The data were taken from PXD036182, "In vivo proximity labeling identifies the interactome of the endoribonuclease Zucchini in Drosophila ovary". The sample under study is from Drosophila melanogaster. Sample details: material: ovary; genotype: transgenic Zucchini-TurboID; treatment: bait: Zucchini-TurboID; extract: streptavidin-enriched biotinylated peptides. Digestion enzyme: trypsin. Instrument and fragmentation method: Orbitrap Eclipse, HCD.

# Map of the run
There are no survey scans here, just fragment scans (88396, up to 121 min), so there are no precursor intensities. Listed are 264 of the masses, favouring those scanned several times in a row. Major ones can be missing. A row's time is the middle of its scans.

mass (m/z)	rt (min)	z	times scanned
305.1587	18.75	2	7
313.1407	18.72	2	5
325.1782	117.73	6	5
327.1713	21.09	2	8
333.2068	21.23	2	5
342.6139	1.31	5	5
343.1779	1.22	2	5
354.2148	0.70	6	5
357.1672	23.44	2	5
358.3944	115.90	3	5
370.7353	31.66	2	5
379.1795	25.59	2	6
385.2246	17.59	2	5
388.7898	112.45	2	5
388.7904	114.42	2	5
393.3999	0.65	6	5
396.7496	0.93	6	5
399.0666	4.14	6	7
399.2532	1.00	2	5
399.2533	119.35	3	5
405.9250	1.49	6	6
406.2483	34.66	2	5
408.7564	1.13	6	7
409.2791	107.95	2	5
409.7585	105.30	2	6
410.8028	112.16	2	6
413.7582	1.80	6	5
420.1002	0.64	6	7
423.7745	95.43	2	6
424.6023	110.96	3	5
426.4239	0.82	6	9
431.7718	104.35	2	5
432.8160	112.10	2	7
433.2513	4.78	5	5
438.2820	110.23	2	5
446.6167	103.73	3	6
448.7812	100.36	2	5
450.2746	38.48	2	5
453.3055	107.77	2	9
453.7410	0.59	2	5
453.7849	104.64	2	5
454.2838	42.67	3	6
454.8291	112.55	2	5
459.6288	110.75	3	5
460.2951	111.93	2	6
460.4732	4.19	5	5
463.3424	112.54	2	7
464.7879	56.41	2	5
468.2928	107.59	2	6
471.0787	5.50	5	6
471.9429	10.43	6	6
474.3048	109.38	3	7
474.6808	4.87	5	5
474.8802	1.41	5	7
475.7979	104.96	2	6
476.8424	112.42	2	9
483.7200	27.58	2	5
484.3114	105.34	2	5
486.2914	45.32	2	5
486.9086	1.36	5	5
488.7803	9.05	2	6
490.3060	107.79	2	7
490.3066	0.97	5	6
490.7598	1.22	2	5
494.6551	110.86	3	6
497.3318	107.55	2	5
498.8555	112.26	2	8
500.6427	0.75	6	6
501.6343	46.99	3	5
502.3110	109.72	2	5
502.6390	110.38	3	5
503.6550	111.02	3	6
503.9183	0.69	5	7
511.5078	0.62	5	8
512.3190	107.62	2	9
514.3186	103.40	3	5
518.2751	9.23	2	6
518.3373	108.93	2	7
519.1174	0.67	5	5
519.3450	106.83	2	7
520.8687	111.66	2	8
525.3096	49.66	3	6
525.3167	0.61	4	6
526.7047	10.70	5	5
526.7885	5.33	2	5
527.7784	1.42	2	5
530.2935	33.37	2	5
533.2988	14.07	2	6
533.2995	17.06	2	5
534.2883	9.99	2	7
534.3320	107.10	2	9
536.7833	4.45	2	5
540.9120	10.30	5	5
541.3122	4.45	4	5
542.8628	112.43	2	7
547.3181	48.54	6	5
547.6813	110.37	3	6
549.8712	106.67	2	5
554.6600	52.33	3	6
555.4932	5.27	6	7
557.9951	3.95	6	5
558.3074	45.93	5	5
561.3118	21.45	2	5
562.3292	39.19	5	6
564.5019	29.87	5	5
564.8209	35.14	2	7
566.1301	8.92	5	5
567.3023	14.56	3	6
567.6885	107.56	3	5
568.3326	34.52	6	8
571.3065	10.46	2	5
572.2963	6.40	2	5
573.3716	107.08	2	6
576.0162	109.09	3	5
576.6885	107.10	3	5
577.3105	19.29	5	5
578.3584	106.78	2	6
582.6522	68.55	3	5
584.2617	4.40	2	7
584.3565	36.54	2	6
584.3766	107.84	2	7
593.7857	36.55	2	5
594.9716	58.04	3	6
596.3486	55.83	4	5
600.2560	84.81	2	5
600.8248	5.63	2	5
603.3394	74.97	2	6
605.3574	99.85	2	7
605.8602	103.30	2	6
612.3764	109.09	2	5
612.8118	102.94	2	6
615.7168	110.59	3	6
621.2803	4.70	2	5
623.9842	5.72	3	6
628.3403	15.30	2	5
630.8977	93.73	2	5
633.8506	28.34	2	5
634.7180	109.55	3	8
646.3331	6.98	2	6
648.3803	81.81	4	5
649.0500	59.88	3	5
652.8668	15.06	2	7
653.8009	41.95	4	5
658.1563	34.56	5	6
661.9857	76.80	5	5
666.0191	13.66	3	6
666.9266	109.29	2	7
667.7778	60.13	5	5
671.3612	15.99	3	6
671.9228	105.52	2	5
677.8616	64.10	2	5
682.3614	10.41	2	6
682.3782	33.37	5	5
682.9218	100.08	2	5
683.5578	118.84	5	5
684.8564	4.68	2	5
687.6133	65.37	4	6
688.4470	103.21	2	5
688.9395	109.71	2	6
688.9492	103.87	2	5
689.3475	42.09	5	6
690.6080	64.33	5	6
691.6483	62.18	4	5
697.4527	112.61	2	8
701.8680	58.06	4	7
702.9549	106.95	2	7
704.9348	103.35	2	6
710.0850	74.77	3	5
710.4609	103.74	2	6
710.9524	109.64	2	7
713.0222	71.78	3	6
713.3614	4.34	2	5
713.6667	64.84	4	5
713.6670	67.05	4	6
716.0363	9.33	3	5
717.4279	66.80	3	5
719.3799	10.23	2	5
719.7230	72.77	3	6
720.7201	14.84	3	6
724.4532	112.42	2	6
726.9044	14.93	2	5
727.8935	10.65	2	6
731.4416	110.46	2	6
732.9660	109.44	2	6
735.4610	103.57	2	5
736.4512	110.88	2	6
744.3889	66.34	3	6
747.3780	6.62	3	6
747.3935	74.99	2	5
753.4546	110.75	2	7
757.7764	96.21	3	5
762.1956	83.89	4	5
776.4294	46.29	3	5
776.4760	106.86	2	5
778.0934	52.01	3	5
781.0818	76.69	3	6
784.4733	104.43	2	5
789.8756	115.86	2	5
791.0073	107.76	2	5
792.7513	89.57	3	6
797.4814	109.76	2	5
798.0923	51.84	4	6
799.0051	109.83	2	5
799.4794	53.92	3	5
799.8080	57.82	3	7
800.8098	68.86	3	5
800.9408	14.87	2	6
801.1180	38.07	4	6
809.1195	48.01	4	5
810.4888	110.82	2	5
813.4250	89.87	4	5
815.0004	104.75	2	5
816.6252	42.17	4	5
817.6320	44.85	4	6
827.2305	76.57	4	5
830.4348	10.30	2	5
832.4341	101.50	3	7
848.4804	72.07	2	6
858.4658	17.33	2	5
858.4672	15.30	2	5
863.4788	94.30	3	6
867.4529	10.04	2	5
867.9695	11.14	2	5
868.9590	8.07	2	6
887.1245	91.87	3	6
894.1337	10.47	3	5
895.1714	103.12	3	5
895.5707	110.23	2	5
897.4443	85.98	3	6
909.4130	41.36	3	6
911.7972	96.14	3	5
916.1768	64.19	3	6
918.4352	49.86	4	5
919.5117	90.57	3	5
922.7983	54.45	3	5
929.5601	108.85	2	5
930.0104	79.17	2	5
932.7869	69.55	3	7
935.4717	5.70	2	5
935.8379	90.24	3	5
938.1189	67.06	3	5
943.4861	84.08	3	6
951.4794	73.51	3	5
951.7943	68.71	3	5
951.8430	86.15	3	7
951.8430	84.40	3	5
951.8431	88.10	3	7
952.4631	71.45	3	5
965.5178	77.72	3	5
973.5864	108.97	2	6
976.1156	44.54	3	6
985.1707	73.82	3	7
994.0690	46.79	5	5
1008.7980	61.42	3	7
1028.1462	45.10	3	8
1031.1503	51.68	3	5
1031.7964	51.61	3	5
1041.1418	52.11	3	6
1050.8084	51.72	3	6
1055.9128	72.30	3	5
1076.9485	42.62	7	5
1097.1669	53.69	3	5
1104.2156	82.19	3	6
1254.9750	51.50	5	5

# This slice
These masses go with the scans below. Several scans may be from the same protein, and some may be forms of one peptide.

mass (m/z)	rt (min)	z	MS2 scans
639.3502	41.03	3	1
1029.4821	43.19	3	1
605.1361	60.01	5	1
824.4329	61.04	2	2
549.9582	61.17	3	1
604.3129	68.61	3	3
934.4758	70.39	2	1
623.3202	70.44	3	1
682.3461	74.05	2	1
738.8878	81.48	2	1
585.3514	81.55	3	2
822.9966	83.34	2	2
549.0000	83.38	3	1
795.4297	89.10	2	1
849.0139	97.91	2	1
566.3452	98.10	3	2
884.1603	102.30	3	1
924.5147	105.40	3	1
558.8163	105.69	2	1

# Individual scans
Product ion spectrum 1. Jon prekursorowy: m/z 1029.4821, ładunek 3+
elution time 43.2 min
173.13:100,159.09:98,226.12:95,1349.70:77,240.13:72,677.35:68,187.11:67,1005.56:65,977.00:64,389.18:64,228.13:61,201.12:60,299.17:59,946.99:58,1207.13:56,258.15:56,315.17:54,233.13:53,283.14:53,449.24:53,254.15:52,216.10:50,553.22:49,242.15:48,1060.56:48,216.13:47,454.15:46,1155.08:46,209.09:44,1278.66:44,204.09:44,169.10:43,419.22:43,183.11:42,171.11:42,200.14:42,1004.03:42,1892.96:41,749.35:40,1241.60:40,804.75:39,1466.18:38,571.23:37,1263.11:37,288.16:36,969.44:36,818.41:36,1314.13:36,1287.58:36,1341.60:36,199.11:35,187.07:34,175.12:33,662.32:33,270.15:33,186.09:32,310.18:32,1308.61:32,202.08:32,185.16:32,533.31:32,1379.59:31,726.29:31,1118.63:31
Peak assignments: 159.09 is y3-H2O++ | 187.07 is b2 | 216.10 is internal GGT | 216.13 is y2-H2O | 228.13 is internal IGG | 449.24 is y4 | 677.35 is y6 | 946.99 is y18++ | 1005.56 is y9 | 1060.56 is y20++ | 1118.63 is y10 | 1241.60 is y23++ | 1278.66 is y11 | 1349.70 is y12 | 1892.96 is y18
Proposed peptide: EGIC[Carbamidomethyl]GSC[Carbamidomethyl]AMNIGGTNTLAC[Carbamidomethyl]ISKIDINTSK via the M+1 peak, weak, 55% or EGIC[Carbamidomethyl]GSC[Carbamidomethyl]AMN[Deamidated]IGGTNTLAC[Carbamidomethyl]ISKIDINTSK, very weak, 35%
From: Succinate dehydrogenase [ubiquinone] iron-sulfur subunit, mitochondrial (SdhB, P21914)

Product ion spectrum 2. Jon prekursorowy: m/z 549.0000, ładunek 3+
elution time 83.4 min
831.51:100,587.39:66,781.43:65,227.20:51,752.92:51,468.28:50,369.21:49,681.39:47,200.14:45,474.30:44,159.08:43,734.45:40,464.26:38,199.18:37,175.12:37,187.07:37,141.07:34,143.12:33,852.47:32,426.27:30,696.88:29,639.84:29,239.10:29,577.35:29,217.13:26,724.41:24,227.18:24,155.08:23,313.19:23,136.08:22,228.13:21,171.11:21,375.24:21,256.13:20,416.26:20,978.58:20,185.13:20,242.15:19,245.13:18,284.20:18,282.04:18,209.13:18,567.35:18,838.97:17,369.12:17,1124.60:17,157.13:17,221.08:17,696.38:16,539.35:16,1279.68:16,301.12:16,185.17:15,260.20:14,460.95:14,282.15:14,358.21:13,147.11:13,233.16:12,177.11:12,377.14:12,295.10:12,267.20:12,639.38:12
Peak assignments: 175.12 is y1 | 199.18 is a2 | 227.18 is b2 | 313.19 is internal LQA | 358.21 is internal PFL | 375.24 is y3 | 416.26 is y7++ | 426.27 is b4 | 474.30 is y4 | 539.35 is b5 | 587.39 is y5 | 734.45 is y6 | 831.51 is y7 | 978.58 is y8
Proposed peptide: ILQAIQFPFLVSLR, very strong, 99%
From: cAMP-dependent protein kinase catalytic subunit 1 (Pka-C1, P12370)

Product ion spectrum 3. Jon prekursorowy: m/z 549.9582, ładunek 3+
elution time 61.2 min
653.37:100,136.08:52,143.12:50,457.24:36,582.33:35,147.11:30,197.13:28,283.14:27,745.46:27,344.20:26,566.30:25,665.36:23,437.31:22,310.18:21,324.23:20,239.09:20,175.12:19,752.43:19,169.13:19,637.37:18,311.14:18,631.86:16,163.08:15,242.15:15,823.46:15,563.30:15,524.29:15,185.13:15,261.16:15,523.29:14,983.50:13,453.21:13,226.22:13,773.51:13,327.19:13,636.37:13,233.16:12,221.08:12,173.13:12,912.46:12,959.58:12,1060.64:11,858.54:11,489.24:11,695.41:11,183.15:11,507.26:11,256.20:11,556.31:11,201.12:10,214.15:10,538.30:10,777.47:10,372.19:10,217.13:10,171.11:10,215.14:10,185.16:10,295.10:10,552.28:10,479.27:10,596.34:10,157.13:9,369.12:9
Peak assignments: 136.08 is Y immonium | 147.11 is y1 | 242.15 is internal AAV | 283.14 is a2 | 310.18 is y2 | 311.14 is b2 | 327.19 is y5++ | 344.20 is internal PVF | 457.24 is y3 | 507.26 is internal PVFY | 538.30 is y4-H2O | 556.31 is y4 | 566.30 is b5 | 637.37 is a6 | 653.37 is y5 | 665.36 is b6 | 752.43 is y6 | 912.46 is y7 | 983.50 is y8
Proposed peptide: YFIAAVAC[Carbamidomethyl]VPVFYK, very strong, 99%
From: Reduction of Rh1, isoform A (roh, Q0E8X7)

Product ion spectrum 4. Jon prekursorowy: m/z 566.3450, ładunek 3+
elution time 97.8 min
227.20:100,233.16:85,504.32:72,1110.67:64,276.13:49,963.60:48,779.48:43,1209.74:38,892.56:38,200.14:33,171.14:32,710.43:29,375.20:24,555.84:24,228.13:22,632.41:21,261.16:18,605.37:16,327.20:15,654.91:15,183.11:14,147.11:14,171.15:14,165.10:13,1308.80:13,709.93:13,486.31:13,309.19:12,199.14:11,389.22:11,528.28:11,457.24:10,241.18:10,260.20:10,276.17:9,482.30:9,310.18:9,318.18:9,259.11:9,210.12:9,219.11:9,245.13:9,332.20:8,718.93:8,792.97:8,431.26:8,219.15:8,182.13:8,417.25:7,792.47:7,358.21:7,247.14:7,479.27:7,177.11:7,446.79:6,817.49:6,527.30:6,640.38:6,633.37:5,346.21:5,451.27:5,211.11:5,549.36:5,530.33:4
Peak assignments: 147.11 is y1 | 171.15 is internal VV-CO | 199.14 is internal VV | 200.14 is internal QV-CO | 219.11 is internal FA | 219.15 is internal VF-CO | 228.13 is internal QV | 233.16 is a2 | 245.13 is internal PF | 247.14 is internal VF | 260.20 is y2 | 261.16 is b2 | 276.13 is internal FQ | 276.17 is internal FK | 318.18 is internal VFA | 327.20 is internal QVV | 332.20 is internal FAL | 346.21 is internal VVF | 358.21 is internal PFL | 375.20 is internal FQV | 389.22 is b3 | 417.25 is internal VVFA | 431.26 is internal VFAL | 446.79 is y7++ | 479.27 is internal FALF | 482.30 is y8++ | 486.31 is y4-H2O | 504.32 is y4 | 555.84 is y9++ | 605.37 is y10++ | 632.41 is y5 | 654.91 is y11++ | 710.43 is y12-NH3++ | 718.93 is y12++ | 779.48 is y6 | 792.47 is y13++ | 792.97 is y13++ isotope | 892.56 is y7 | 963.60 is y8 | 1110.67 is y9 | 1209.74 is y10 | 1308.80 is y11
Proposed peptide: IFQVVFALFKPFLK, very strong, 99%
From: LD41874p (Dmel\CG10237, Q9VIW5)

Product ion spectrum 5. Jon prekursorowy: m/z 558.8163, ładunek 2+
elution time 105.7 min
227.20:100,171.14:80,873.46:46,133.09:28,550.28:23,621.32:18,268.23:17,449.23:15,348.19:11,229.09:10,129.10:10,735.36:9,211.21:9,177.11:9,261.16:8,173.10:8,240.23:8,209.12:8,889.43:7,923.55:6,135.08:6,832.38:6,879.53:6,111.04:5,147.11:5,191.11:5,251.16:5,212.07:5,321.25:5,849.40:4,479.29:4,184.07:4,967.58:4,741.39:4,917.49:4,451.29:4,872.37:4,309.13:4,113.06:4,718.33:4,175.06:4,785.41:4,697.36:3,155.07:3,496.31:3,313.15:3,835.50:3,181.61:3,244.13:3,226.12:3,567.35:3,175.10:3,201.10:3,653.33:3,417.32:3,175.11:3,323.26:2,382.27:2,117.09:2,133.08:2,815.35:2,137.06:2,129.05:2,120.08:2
Peak assignments: 129.10 is y1-H2O | 147.11 is y1 | 240.23 is a1 | 244.13 is y2-NH3 | 261.16 is y2 | 268.23 is b1 | 348.19 is y3 | 382.27 is b2 | 449.23 is y4 | 479.29 is b3-NH3 | 496.31 is b3 | 550.28 is y5 | 567.35 is b4 | 621.32 is y6 | 718.33 is y7-NH3 | 735.36 is y7 | 832.38 is y8-NH3 | 849.40 is y8
Proposed peptide: [Myristoyl]-GNNATTSNK, strong, 85% or none of these, very weak, 15%
From: cAMP-dependent protein kinase catalytic subunit 1 (Pka-C1, P12370)

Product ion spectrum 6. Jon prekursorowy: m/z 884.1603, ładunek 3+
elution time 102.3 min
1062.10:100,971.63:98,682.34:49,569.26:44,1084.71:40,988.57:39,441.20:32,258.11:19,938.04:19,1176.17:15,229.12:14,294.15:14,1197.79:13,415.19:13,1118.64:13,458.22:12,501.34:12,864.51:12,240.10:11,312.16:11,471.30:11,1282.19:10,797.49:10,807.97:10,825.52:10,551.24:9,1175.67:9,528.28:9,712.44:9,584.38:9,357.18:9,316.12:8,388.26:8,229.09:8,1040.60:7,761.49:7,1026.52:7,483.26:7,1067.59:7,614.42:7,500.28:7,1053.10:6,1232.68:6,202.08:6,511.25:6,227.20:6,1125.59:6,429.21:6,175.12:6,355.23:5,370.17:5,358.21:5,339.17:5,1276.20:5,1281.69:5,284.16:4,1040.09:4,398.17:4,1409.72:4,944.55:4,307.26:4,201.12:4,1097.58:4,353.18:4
Peak assignments: 175.12 is y1 | 316.12 is internal SNN | 358.21 is internal FPL | 398.17 is b4-NH3 | 415.19 is b4 | 429.21 is internal SNNI | 500.28 is a5 | 511.25 is b5-NH3 | 528.28 is b5 | 797.49 is y7 | 807.97 is y14++ | 864.51 is y15++ | 938.04 is y16++ | 944.55 is y8 | 988.57 is y17++ | 1053.10 is y18-H2O++ | 1062.10 is y18++ | 1118.64 is y19++ | 1175.67 is y20++ | 1176.17 is y20++ isotope | 1232.68 is y21++ | 1276.20 is y22++
Proposed peptide: VSNNIFTFLTNSIRVFPLPTTIR, very strong, 99%
From: Vacuolar fusion protein MON1 homolog (Mon1, Q9VR38)

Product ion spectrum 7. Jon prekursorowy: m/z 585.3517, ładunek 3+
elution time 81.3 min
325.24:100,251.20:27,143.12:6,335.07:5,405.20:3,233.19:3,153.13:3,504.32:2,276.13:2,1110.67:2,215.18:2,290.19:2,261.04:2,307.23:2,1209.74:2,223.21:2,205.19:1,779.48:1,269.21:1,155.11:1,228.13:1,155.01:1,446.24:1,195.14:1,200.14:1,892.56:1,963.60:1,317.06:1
Peak assignments: 143.12 is a1 | 290.19 is a2 | 446.24 is b3 | 504.32 is y4 | 779.48 is y6 | 892.56 is y7 | 963.60 is y8 | 1110.67 is y9 | 1209.74 is y10
Proposed peptide: [Carbamidomethyl]-IFQVVFALFKPFLK, very weak, 35% or none of these, moderate, 65%
From: LD41874p (Dmel\CG10237, Q9VIW5), if the peptide is right

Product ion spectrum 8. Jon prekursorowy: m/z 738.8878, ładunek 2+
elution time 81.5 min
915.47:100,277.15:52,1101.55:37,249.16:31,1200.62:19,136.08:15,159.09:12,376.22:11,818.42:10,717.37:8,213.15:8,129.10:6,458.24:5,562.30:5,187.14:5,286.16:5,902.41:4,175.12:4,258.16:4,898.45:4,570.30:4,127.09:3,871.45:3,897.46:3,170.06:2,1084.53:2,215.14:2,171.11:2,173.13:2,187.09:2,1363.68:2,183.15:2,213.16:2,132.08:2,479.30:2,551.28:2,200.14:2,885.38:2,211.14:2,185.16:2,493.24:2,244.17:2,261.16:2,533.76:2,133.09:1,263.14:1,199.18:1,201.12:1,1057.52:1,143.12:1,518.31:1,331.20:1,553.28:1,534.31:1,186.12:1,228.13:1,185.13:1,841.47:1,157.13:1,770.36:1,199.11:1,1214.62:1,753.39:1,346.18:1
Peak assignments: 136.08 is Y immonium | 159.09 is W immonium | 171.11 is internal PT-CO | 175.12 is y1 | 199.11 is internal PT | 249.16 is a2 | 258.16 is internal VW-CO | 263.14 is internal YV | 277.15 is b2 | 286.16 is internal VW | 346.18 is internal PTF | 376.22 is b3 | 458.24 is y7++ | 493.24 is internal PTFF | 534.31 is a4 | 551.28 is y8++ | 553.28 is y4-NH3 | 562.30 is b4 | 570.30 is y4 | 717.37 is y5 | 818.42 is y6 | 897.46 is y7-H2O | 898.45 is y7-NH3 | 915.47 is y7 | 1084.53 is y8-NH3 | 1101.55 is y8 | 1200.62 is y9 | 1363.68 is y10
Proposed peptide: LYVWPTFFTFR, very strong, 99%
From: Membrane-bound acylglycerophosphatidylinositol O-acyltransferase frj (frj, Q9VMD5)

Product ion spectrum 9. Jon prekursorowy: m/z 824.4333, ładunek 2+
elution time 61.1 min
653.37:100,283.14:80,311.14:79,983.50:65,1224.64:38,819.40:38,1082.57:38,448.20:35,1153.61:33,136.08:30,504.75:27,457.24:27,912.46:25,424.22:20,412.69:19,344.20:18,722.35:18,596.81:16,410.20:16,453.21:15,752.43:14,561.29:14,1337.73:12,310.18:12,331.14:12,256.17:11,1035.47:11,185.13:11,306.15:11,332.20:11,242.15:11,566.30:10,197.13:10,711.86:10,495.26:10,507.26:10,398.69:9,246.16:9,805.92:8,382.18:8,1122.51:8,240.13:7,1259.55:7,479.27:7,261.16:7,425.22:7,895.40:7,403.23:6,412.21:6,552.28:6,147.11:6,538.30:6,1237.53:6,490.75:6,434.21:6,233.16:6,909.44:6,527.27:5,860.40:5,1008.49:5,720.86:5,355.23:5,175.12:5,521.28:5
The same neutral mass as scan 3, at another charge and at about the same time. Recurring here: scan 3's b5, y1, y2, y3, y5, y6, y7 and y8.
Peak assignments: 136.08 is Y immonium | 147.11 is y1 | 185.13 is internal IA | 197.13 is internal VP | 233.16 is internal FI-CO | 242.15 is internal AAV | 256.17 is internal IAA | 261.16 is internal FI | 283.14 is a2 | 310.18 is y2 | 311.14 is b2 | 331.14 is internal VAC[Carbamidomethyl] | 332.20 is internal FIA | 344.20 is internal PVF | 355.23 is internal IAAV | 403.23 is internal FIAA | 410.20 is internal VFY | 424.22 is b3 | 457.24 is y3 | 495.26 is b4 | 507.26 is internal PVFY | 538.30 is y4-H2O | 566.30 is b5 | 653.37 is y5 | 752.43 is y6 | 912.46 is y7 | 983.50 is y8 | 1082.57 is y9 | 1153.61 is y10 | 1224.64 is y11 | 1337.73 is y12
Proposed peptide: YFIAAVAC[Carbamidomethyl]VPVFYK, very strong, 99%
From: Reduction of Rh1, isoform A (roh, Q0E8X7)

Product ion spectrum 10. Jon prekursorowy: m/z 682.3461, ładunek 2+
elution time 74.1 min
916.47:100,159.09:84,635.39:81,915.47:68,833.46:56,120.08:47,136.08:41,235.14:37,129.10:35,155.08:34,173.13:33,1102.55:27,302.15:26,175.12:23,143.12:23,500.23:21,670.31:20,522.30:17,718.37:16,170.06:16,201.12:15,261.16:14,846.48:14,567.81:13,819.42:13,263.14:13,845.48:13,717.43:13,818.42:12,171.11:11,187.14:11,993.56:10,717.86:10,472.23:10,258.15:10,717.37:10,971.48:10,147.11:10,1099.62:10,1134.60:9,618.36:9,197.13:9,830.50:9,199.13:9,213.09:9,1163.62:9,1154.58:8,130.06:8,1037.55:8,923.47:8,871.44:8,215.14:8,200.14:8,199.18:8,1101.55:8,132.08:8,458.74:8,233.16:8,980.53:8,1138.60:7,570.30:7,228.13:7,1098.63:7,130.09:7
Against scan 8, the neutral mass is about 113.08 Da lighter. Recurring here: scan 8's y1, y4, y5, y6, y7 and y8. Moved by the same mass: scan 8's b3 to 263.14 (b2 here).
Peak assignments: 120.08 is F immonium | 136.08 is Y immonium | 159.09 is W immonium | 175.12 is y1 | 235.14 is a2 | 263.14 is b2 | 570.30 is y4 | 717.37 is y5 | 818.42 is y6 | 915.47 is y7 | 1101.55 is y8
Proposed peptide: YVWPTFFTFR, strong, 90%
From: Membrane-bound acylglycerophosphatidylinositol O-acyltransferase frj (frj, Q9VMD5)

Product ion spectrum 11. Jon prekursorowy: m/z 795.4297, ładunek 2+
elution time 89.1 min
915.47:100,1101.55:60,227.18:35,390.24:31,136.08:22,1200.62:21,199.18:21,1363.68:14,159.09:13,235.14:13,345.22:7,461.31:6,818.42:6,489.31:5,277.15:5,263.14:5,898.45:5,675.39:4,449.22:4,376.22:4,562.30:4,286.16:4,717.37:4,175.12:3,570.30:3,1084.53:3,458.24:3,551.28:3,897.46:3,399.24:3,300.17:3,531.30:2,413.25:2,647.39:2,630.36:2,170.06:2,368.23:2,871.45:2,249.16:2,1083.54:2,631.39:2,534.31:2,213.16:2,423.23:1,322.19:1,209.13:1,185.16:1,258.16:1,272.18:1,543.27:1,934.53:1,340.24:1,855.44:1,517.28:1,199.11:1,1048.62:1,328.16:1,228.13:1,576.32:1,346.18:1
Compared with scan 8, this peptide measures about 113.08 Da heavier. The peaks in common include scan 8's y5, y6, y7, y7++, y8, y8++, y9 and y10. Moved by the same mass: scan 8's b2 to 390.24 (b3 here), b3 to 489.31 (b4 here), b4 to 675.39 (b5 here).
Peak assignments: 136.08 is Y immonium | 159.09 is W immonium | 175.12 is y1 | 199.11 is internal PT | 199.18 is a2 | 227.18 is b2 | 235.14 is internal YV-CO | 249.16 is internal LY-CO | 258.16 is internal VW-CO | 263.14 is internal YV | 277.15 is internal LY | 286.16 is internal VW | 322.19 is y2 | 328.16 is internal PTF-H2O | 346.18 is internal PTF | 376.22 is internal LYV | 390.24 is b3 | 423.23 is y3 | 449.22 is internal YVW | 458.24 is y7++ | 461.31 is a4 | 489.31 is b4 | 551.28 is y8++ | 562.30 is internal LYVW | 570.30 is y4 | 647.39 is a5 | 675.39 is b5 | 717.37 is y5 | 818.42 is y6 | 897.46 is y7-H2O | 898.45 is y7-NH3 | 915.47 is y7 | 1083.54 is y8-H2O | 1084.53 is y8-NH3 | 1101.55 is y8 | 1200.62 is y9 | 1363.68 is y10
Proposed peptide: LLYVWPTFFTFR, very strong, 99%
From: Membrane-bound acylglycerophosphatidylinositol O-acyltransferase frj (frj, Q9VMD5)

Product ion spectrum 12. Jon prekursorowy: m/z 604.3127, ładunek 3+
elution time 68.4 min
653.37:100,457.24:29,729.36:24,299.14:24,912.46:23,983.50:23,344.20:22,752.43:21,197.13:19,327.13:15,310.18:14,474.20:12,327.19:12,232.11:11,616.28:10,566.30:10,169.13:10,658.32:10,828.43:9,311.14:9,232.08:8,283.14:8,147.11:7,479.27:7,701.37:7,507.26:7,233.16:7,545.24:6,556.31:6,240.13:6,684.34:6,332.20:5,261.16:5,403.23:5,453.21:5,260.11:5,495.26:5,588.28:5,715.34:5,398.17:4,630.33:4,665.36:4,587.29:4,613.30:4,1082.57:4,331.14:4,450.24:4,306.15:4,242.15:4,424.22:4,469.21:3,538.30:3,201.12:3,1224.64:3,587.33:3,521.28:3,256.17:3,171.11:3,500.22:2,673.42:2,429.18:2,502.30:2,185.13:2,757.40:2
Against scan 3, this peptide measures about 163.06 Da heavier. Shared peaks include scan 3's y2, y3, y4, y5, y5++, y6, y7 and y8. Shifted by that mass: scan 3's b2 to 474.20 (b3 here), b5 to 729.36 (b6 here), b6 to 828.43 (b7 here).
Peak assignments: 147.11 is y1 | 169.13 is internal VP-CO | 171.11 is internal AV | 185.13 is internal IA | 197.13 is internal VP | 232.08 is internal AC[Carbamidomethyl] | 232.11 is internal C[Carbamidomethyl]V-CO | 233.16 is internal FI-CO | 242.15 is internal AAV | 256.17 is internal IAA | 260.11 is internal C[Carbamidomethyl]V | 261.16 is internal FI | 283.14 is internal YF-CO | 299.14 is a2 | 310.18 is y2 | 311.14 is internal YF | 327.13 is b2 | 327.19 is y5++ | 331.14 is internal VAC[Carbamidomethyl] | 332.20 is internal FIA | 344.20 is internal PVF | 403.23 is internal FIAA | 424.22 is internal YFI | 457.24 is y3 | 474.20 is b3 | 495.26 is internal YFIA | 507.26 is internal PVFY | 538.30 is y4-H2O | 556.31 is y4 | 587.29 is b4 | 630.33 is a5 | 653.37 is y5 | 658.32 is b5 | 701.37 is a6 | 729.36 is b6 | 752.43 is y6 | 828.43 is b7 | 912.46 is y7 | 983.50 is y8 | 1082.57 is y9 | 1224.64 is y11
Proposed peptide: YYFIAAVAC[Carbamidomethyl]VPVFYK, very strong, 99%
From: Reduction of Rh1, isoform A (roh, Q0E8X7)

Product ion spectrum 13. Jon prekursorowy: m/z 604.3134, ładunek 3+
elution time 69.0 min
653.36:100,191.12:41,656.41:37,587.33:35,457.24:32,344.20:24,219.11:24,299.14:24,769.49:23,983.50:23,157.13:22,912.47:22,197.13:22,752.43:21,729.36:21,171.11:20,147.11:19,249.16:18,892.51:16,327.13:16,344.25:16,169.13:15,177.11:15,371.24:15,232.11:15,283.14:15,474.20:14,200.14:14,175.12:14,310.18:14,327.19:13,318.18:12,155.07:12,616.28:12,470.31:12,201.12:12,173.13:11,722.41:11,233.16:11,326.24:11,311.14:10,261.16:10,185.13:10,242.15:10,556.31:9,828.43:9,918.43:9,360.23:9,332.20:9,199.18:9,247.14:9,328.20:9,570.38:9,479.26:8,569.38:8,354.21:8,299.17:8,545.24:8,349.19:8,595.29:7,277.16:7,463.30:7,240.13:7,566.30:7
The same precursor as scan 12. Shared peaks include scan 12's y2, y3, y4, y5, y5++, y6, y7 and y8.
Peak assignments: 147.11 is y1 | 242.15 is internal AAV | 299.14 is a2 | 310.18 is y2 | 327.13 is b2 | 327.19 is y5++ | 332.20 is internal FIA | 344.20 is internal PVF | 457.24 is y3 | 474.20 is b3 | 556.31 is y4 | 653.36 is y5 | 729.36 is b6 | 752.43 is y6 | 828.43 is b7 | 912.47 is y7 | 983.50 is y8
Proposed peptide: YYFIAAVAC[Carbamidomethyl]VPVFYK, very strong, 99%
From: Reduction of Rh1, isoform A (roh, Q0E8X7)

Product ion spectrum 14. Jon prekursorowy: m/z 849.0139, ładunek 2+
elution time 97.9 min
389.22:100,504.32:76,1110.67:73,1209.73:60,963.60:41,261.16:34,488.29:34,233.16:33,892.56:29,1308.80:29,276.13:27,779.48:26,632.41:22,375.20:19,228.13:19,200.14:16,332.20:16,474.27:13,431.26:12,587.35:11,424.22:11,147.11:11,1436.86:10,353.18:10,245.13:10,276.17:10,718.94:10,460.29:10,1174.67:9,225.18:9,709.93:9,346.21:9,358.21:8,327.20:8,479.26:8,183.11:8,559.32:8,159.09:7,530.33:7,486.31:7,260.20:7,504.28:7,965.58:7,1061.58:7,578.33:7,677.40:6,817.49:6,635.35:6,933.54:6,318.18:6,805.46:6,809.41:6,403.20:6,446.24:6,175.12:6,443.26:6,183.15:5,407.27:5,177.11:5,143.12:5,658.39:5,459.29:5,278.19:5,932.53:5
The same neutral mass as scan 4, at another charge and at about the same time. Recurring here: scan 4's y5, y6, y7, y8, y9, y10, y11 and y12++.
Peak assignments: 147.11 is y1 | 200.14 is internal QV-CO | 228.13 is internal QV | 233.16 is a2 | 245.13 is internal PF | 260.20 is y2 | 261.16 is b2 | 276.13 is internal FQ | 276.17 is internal FK | 318.18 is internal VFA | 327.20 is internal QVV | 332.20 is internal FAL | 346.21 is internal VVF | 358.21 is internal PFL | 375.20 is internal FQV | 389.22 is b3 | 407.27 is y3 | 431.26 is internal VFAL | 460.29 is a4 | 474.27 is internal FQVV | 486.31 is y4-H2O | 488.29 is b4 | 504.32 is y4 | 587.35 is b5 | 632.41 is y5 | 718.94 is y12++ | 779.48 is y6 | 805.46 is b7 | 892.56 is y7 | 963.60 is y8 | 1110.67 is y9 | 1209.73 is y10 | 1308.80 is y11 | 1436.86 is y12
Proposed peptide: IFQVVFALFKPFLK, very strong, 99%
From: LD41874p (Dmel\CG10237, Q9VIW5)

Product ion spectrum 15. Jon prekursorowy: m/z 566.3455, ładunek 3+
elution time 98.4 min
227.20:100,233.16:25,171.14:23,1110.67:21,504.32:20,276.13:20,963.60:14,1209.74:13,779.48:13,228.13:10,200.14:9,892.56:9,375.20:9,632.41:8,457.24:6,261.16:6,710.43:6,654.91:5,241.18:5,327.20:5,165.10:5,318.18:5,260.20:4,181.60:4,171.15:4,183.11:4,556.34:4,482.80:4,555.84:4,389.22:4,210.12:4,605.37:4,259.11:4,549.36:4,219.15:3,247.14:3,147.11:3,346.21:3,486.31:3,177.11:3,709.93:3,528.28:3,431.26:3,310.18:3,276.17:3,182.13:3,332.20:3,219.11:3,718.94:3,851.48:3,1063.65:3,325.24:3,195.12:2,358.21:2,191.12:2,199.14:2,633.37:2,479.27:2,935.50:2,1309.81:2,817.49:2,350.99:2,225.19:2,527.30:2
The same neutral mass as scan 14, in a different charge state and at about the same time. Shared peaks include that scan's y4, y5, y6, y7, y8, y9, y10 and y12++.
Peak assignments: 147.11 is y1 | 233.16 is a2 | 260.20 is y2 | 261.16 is b2 | 318.18 is internal VFA | 327.20 is internal QVV | 332.20 is internal FAL | 346.21 is internal VVF | 358.21 is internal PFL | 375.20 is internal FQV | 389.22 is b3 | 431.26 is internal VFAL | 479.27 is internal FALF | 486.31 is y4-H2O | 504.32 is y4 | 555.84 is y9++ | 556.34 is y9++ isotope | 605.37 is y10++ | 632.41 is y5 | 654.91 is y11++ | 710.43 is y12-NH3++ | 718.94 is y12++ | 779.48 is y6 | 892.56 is y7 | 963.60 is y8 | 1110.67 is y9 | 1209.74 is y10
Proposed peptide: IFQVVFALFKPFLK, very strong, 99%
From: LD41874p (Dmel\CG10237, Q9VIW5)

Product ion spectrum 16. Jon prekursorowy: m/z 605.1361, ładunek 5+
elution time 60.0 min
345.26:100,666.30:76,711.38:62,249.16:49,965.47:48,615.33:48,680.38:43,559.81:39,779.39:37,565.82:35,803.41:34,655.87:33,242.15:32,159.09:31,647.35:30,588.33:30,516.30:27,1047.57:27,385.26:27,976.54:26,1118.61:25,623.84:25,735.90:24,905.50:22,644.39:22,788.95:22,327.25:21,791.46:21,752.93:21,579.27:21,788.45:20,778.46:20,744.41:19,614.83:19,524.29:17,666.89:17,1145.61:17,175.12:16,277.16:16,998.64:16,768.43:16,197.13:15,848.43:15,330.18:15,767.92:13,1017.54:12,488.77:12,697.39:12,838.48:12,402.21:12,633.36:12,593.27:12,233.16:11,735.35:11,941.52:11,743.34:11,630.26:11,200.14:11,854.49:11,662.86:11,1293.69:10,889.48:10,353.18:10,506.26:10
Peak assignments: 175.12 is y1 | 242.15 is internal QI | 249.16 is a2 | 277.16 is b2 | 385.26 is y3 | 488.77 is y8++ | 516.30 is y4 | 524.29 is y9++ | 559.81 is y10++ | 565.82 is b10++ | 615.33 is y11-NH3++ | 623.84 is y11++ | 644.39 is y5 | 647.35 is b11++ | 680.38 is y12++ | 711.38 is b12++ | 735.90 is y13-NH3++ | 744.41 is y13++ | 767.92 is b13++ | 768.43 is b13++ isotope | 791.46 is y6 | 905.50 is y7 | 976.54 is y8 | 1047.57 is y9 | 1118.61 is y10 | 1293.69 is b11
Proposed peptide: LYGFKIHSLAYQIQLQAAANFKMPLR, very strong, 99%
From: Casein kinase II subunit beta (CkIIbeta, P08182)
Further peaks fit a co-eluting peptide: MGGLTQFIWISSDTTR [z=3] - 579.27 is y5 | 666.30 is y6 | 735.35 is b7 | 779.39 is y7 | 848.43 is b8 | 965.47 is y8

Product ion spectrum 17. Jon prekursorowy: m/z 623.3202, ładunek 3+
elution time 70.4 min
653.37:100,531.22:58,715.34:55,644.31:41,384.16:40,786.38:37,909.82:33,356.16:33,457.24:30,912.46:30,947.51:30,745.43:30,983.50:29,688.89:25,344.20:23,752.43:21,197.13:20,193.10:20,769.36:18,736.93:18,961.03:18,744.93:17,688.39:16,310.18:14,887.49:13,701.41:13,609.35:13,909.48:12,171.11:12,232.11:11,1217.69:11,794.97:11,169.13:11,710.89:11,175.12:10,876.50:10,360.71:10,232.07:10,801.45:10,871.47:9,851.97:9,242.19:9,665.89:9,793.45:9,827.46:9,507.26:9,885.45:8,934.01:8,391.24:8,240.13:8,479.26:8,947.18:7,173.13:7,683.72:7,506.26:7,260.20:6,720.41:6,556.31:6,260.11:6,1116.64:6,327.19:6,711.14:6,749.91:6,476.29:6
Relative to scan 13, the neutral mass is about 57.02 Da heavier. Shared peaks include scan 13's y2, y3, y4, y5, y5++, y6, y7 and y8. Moved by the same mass: scan 13's b2 to 384.16, b3 to 531.22, b6 to 786.38, b7 to 885.45.
Peak assignments: 169.13 is internal VP-CO | 171.11 is internal AV | 193.10 is a1 | 197.13 is internal VP | 232.07 is internal AC[Carbamidomethyl] | 232.11 is internal C[Carbamidomethyl]V-CO | 260.11 is internal C[Carbamidomethyl]V | 310.18 is y2 | 327.19 is y5++ | 344.20 is internal PVF | 356.16 is a2 | 384.16 is b2 | 457.24 is y3 | 507.26 is internal PVFY | 531.22 is b3 | 556.31 is y4 | 644.31 is b4 | 653.37 is y5 | 715.34 is b5 | 752.43 is y6 | 786.38 is b6 | 885.45 is b7 | 912.46 is y7 | 983.50 is y8
Proposed peptide: [Carbamidomethyl]-YYFIAAVAC[Carbamidomethyl]VPVFYK, moderate, 75% or none of these, very weak, 25%
From: Reduction of Rh1, isoform A (roh, Q0E8X7), if the peptide is right

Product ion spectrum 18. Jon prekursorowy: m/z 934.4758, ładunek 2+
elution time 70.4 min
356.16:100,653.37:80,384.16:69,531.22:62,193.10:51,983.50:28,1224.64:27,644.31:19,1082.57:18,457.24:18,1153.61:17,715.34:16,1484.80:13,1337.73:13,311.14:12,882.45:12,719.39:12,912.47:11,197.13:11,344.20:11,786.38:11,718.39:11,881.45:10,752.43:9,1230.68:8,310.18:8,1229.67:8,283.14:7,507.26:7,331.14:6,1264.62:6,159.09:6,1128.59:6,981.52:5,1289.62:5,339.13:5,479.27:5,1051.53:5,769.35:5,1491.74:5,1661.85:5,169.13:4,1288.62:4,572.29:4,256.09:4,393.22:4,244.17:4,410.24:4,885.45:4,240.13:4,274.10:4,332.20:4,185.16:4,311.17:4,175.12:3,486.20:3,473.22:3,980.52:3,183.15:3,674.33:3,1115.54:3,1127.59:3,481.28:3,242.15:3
Compared with scan 13, this peptide measures about 57.02 Da heavier. The peaks in common include scan 13's y2, y3, y5, y6, y7 and y8. Shifted by that mass: scan 13's b2 to 384.16, b3 to 531.22, b6 to 786.38, b7 to 885.45.
Peak assignments: 169.13 is internal VP-CO | 193.10 is a1 | 197.13 is internal VP | 242.15 is internal AAV | 283.14 is internal YF-CO | 310.18 is y2 | 311.14 is internal YF | 331.14 is internal VAC[Carbamidomethyl] | 332.20 is internal FIA | 344.20 is internal PVF | 356.16 is a2 | 384.16 is b2 | 457.24 is y3 | 507.26 is internal PVFY | 531.22 is b3 | 644.31 is b4 | 653.37 is y5 | 715.34 is b5 | 752.43 is y6 | 786.38 is b6 | 885.45 is b7 | 912.47 is y7 | 983.50 is y8 | 1082.57 is y9 | 1153.61 is y10 | 1224.64 is y11 | 1337.73 is y12 | 1484.80 is y13
Proposed peptide: [Carbamidomethyl]-YYFIAAVAC[Carbamidomethyl]VPVFYK, moderate, 70% or none of these, very weak, 30%
From: Reduction of Rh1, isoform A (roh, Q0E8X7), if the peptide is right

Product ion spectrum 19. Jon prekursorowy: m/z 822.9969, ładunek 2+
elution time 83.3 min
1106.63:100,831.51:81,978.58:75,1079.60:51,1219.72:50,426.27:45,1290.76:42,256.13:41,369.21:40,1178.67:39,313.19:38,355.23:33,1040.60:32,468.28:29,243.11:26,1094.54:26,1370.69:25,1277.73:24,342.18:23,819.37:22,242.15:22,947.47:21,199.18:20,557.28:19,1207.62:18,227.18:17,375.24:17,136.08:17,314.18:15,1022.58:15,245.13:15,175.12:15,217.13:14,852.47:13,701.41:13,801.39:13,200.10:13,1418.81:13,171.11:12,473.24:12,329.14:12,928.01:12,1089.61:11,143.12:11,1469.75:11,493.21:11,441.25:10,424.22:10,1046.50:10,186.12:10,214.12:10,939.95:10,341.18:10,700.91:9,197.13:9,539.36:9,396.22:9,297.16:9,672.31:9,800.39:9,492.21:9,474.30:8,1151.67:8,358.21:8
Same neutral mass as scan 2, in a different charge state and at about the same time. Shared peaks include scan 2's b2, b4, b5, y1, y3, y4, y7 and y8.
Peak assignments: 175.12 is y1 | 199.18 is a2 | 200.10 is internal QA | 217.13 is internal FP-CO | 227.18 is b2 | 242.15 is internal LQ | 245.13 is internal FP | 313.19 is internal LQA | 355.23 is b3 | 358.21 is y3-NH3 | 375.24 is y3 | 426.27 is b4 | 441.25 is internal QAIQ | 474.30 is y4 | 539.36 is b5 | 700.91 is y12-H2O++ | 701.41 is y12-H2O++ isotope | 831.51 is y7 | 978.58 is y8 | 1040.60 is b9-H2O | 1089.61 is y9-NH3 | 1106.63 is y9 | 1219.72 is y10 | 1290.76 is y11 | 1418.81 is y12
Proposed peptide: ILQAIQFPFLVSLR, very strong, 99%
From: cAMP-dependent protein kinase catalytic subunit 1 (Pka-C1, P12370)

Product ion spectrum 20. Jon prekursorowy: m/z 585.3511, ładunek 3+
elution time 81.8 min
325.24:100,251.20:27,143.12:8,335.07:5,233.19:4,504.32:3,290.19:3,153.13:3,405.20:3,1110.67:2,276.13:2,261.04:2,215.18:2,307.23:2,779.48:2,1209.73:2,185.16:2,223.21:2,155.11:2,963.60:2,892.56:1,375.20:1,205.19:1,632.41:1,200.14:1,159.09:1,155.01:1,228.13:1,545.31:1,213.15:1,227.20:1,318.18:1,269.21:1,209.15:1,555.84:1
Peak assignments: 143.12 is a1 | 290.19 is a2 | 318.18 is b2 | 504.32 is y4 | 545.31 is b4 | 555.84 is y9++ | 632.41 is y5 | 779.48 is y6 | 892.56 is y7 | 963.60 is y8 | 1110.67 is y9 | 1209.73 is y10
Proposed peptide: [Carbamidomethyl]-IFQVVFALFKPFLK, very weak, 35% or none of these, moderate, 65%
From: LD41874p (Dmel\CG10237, Q9VIW5), if the peptide is right

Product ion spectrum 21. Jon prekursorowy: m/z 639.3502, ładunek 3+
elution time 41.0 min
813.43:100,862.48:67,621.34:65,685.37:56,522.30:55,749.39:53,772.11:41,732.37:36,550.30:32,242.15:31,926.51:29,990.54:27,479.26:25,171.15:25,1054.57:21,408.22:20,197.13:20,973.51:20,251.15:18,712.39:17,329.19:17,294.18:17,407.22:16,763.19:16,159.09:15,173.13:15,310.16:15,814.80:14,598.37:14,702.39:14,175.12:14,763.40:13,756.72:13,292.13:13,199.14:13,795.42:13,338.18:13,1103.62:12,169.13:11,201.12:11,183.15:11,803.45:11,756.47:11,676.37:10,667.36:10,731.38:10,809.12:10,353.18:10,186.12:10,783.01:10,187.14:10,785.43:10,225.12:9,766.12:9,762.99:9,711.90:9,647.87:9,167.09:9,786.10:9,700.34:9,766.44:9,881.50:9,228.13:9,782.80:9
Peak assignments: 173.13 is internal SL-CO | 201.12 is internal SL | 242.15 is internal QI | 251.15 is b2 | 292.13 is internal YQ | 294.18 is y2 | 338.18 is b3 | 407.22 is b7++ | 408.22 is y3 | 479.26 is y4 | 522.30 is b5 | 550.30 is y5 | 621.34 is y6 | 667.36 is b6-H2O | 685.37 is b6 | 732.37 is y7-NH3 | 749.39 is y7 | 785.43 is a7 | 795.42 is b7-H2O | 813.43 is b7 | 862.48 is y8 | 926.51 is b8 | 973.51 is y9-NH3 | 990.54 is y9 | 1054.57 is b9 | 1103.62 is y10
Proposed peptide: IHSLAYQIQLQAAANFK, very strong, 99%
From: Casein kinase II subunit beta (CkIIbeta, P08182)

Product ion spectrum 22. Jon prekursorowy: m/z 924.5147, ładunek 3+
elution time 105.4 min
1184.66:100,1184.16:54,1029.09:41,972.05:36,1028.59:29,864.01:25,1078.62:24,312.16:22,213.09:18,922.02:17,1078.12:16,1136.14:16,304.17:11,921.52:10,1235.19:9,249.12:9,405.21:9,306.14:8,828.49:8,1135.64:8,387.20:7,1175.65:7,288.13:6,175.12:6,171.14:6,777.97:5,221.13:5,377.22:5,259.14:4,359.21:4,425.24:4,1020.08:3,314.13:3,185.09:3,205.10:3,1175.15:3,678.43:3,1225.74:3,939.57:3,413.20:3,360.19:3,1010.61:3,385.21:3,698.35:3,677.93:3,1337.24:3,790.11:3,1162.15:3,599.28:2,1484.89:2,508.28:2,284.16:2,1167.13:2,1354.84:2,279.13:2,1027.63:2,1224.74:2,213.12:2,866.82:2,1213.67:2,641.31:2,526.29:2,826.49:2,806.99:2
Peak assignments: 175.12 is y1 | 185.09 is internal PD-CO | 205.10 is internal GF | 213.09 is internal PD | 221.13 is internal FT-CO | 249.12 is internal FT | 288.13 is internal GFT-H2O | 304.17 is b3 | 306.14 is internal GFT | 312.16 is internal PDV | 314.13 is internal TPD | 377.22 is a4 | 387.20 is b4-H2O | 405.21 is b4 | 413.20 is internal TPDV | 425.24 is internal PDVL | 526.29 is internal PDVLT | 599.28 is b6-H2O | 641.31 is internal PDVLTD | 677.93 is y12++ | 678.43 is y12++ isotope | 698.35 is b7-H2O | 777.97 is y14++ | 826.49 is y7-NH3 | 828.49 is y15++ | 864.01 is y16++ | 921.52 is y17++ | 922.02 is y17++ isotope | 939.57 is y8-NH3 | 972.05 is y18++ | 1010.61 is y9-NH3 | 1020.08 is y19-NH3++ | 1027.63 is y9 | 1028.59 is y19++ | 1029.09 is y19++ isotope | 1078.12 is y20++ | 1078.62 is y20++ isotope | 1135.64 is y21++ | 1136.14 is y21++ isotope | 1175.15 is y22-H2O++ | 1175.65 is y22-NH3++ | 1184.16 is y22++ | 1184.66 is y22++ isotope | 1224.74 is y11-NH3 | 1354.84 is y12
Proposed peptide: VGFTPDVLTDATAELTLALLLATNRR, very strong, 99%
From: Glyoxylate reductase/hydroxypyruvate reductase (CG1236, Q8MR05)

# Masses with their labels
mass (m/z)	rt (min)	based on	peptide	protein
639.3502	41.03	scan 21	IHSLAYQIQLQAAANFK	CkIIbeta
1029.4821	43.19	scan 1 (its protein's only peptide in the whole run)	EGIC[Carbamidomethyl]GSC[Carbamidomethyl]AMNIGGTNTLAC[Carbamidomethyl]ISKIDINTSK via the M+1 peak (uncertain)	SdhB (rests on one peptide)
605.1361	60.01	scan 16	LYGFKIHSLAYQIQLQAAANFKMPLR	CkIIbeta
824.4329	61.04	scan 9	YFIAAVAC[Carbamidomethyl]VPVFYK	roh
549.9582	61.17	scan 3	YFIAAVAC[Carbamidomethyl]VPVFYK	roh
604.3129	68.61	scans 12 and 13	YYFIAAVAC[Carbamidomethyl]VPVFYK	roh
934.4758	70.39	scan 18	[Carbamidomethyl]-YYFIAAVAC[Carbamidomethyl]VPVFYK (uncertain)	roh, if the peptide is right
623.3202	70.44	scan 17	[Carbamidomethyl]-YYFIAAVAC[Carbamidomethyl]VPVFYK (uncertain)	roh, if the peptide is right
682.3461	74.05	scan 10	YVWPTFFTFR	frj
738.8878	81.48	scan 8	LYVWPTFFTFR	frj
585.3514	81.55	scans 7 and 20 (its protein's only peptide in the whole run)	[Carbamidomethyl]-IFQVVFALFKPFLK (only a guess)	LD41874p (Q9VIW5), if the peptide is right (rests on one peptide)
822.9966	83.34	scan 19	ILQAIQFPFLVSLR	Pka-C1
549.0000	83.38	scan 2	ILQAIQFPFLVSLR	Pka-C1
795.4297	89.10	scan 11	LLYVWPTFFTFR	frj
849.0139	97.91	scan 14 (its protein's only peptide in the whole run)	IFQVVFALFKPFLK	LD41874p (Q9VIW5) (rests on one peptide)
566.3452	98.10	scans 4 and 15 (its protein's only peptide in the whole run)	IFQVVFALFKPFLK	LD41874p (Q9VIW5) (rests on one peptide)
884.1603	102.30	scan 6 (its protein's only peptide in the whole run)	VSNNIFTFLTNSIRVFPLPTTIR	Mon1 (rests on one peptide)
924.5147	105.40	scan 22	VGFTPDVLTDATAELTLALLLATNRR	Glyoxylate reductase/hydroxypyruvate reductase (Q8MR05)
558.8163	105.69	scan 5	[Myristoyl]-GNNATTSNK	Pka-C1

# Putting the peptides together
- Scans 2, 5 and 19: 2 peptides of cAMP-dependent protein kinase catalytic subunit 1 (Pka-C1, P12370). These scans cover residues 2-10 and 97-110 of its 353 residues.
- Scans 3, 9, 12 and 13: 2 peptides of Reduction of Rh1, isoform A (roh, Q0E8X7). These scans cover residues 42-56 of its 82 residues. Scans 17 and 18 may belong here too.
- Scans 8, 10 and 11: 3 peptides of Membrane-bound acylglycerophosphatidylinositol O-acyltransferase frj (frj, Q9VMD5). These scans cover residues 243-254 of its 489 residues.
- Scans 16 and 21: 2 peptides of Casein kinase II subunit beta (CkIIbeta, P08182). These scans cover residues 187-212 of its 235 residues.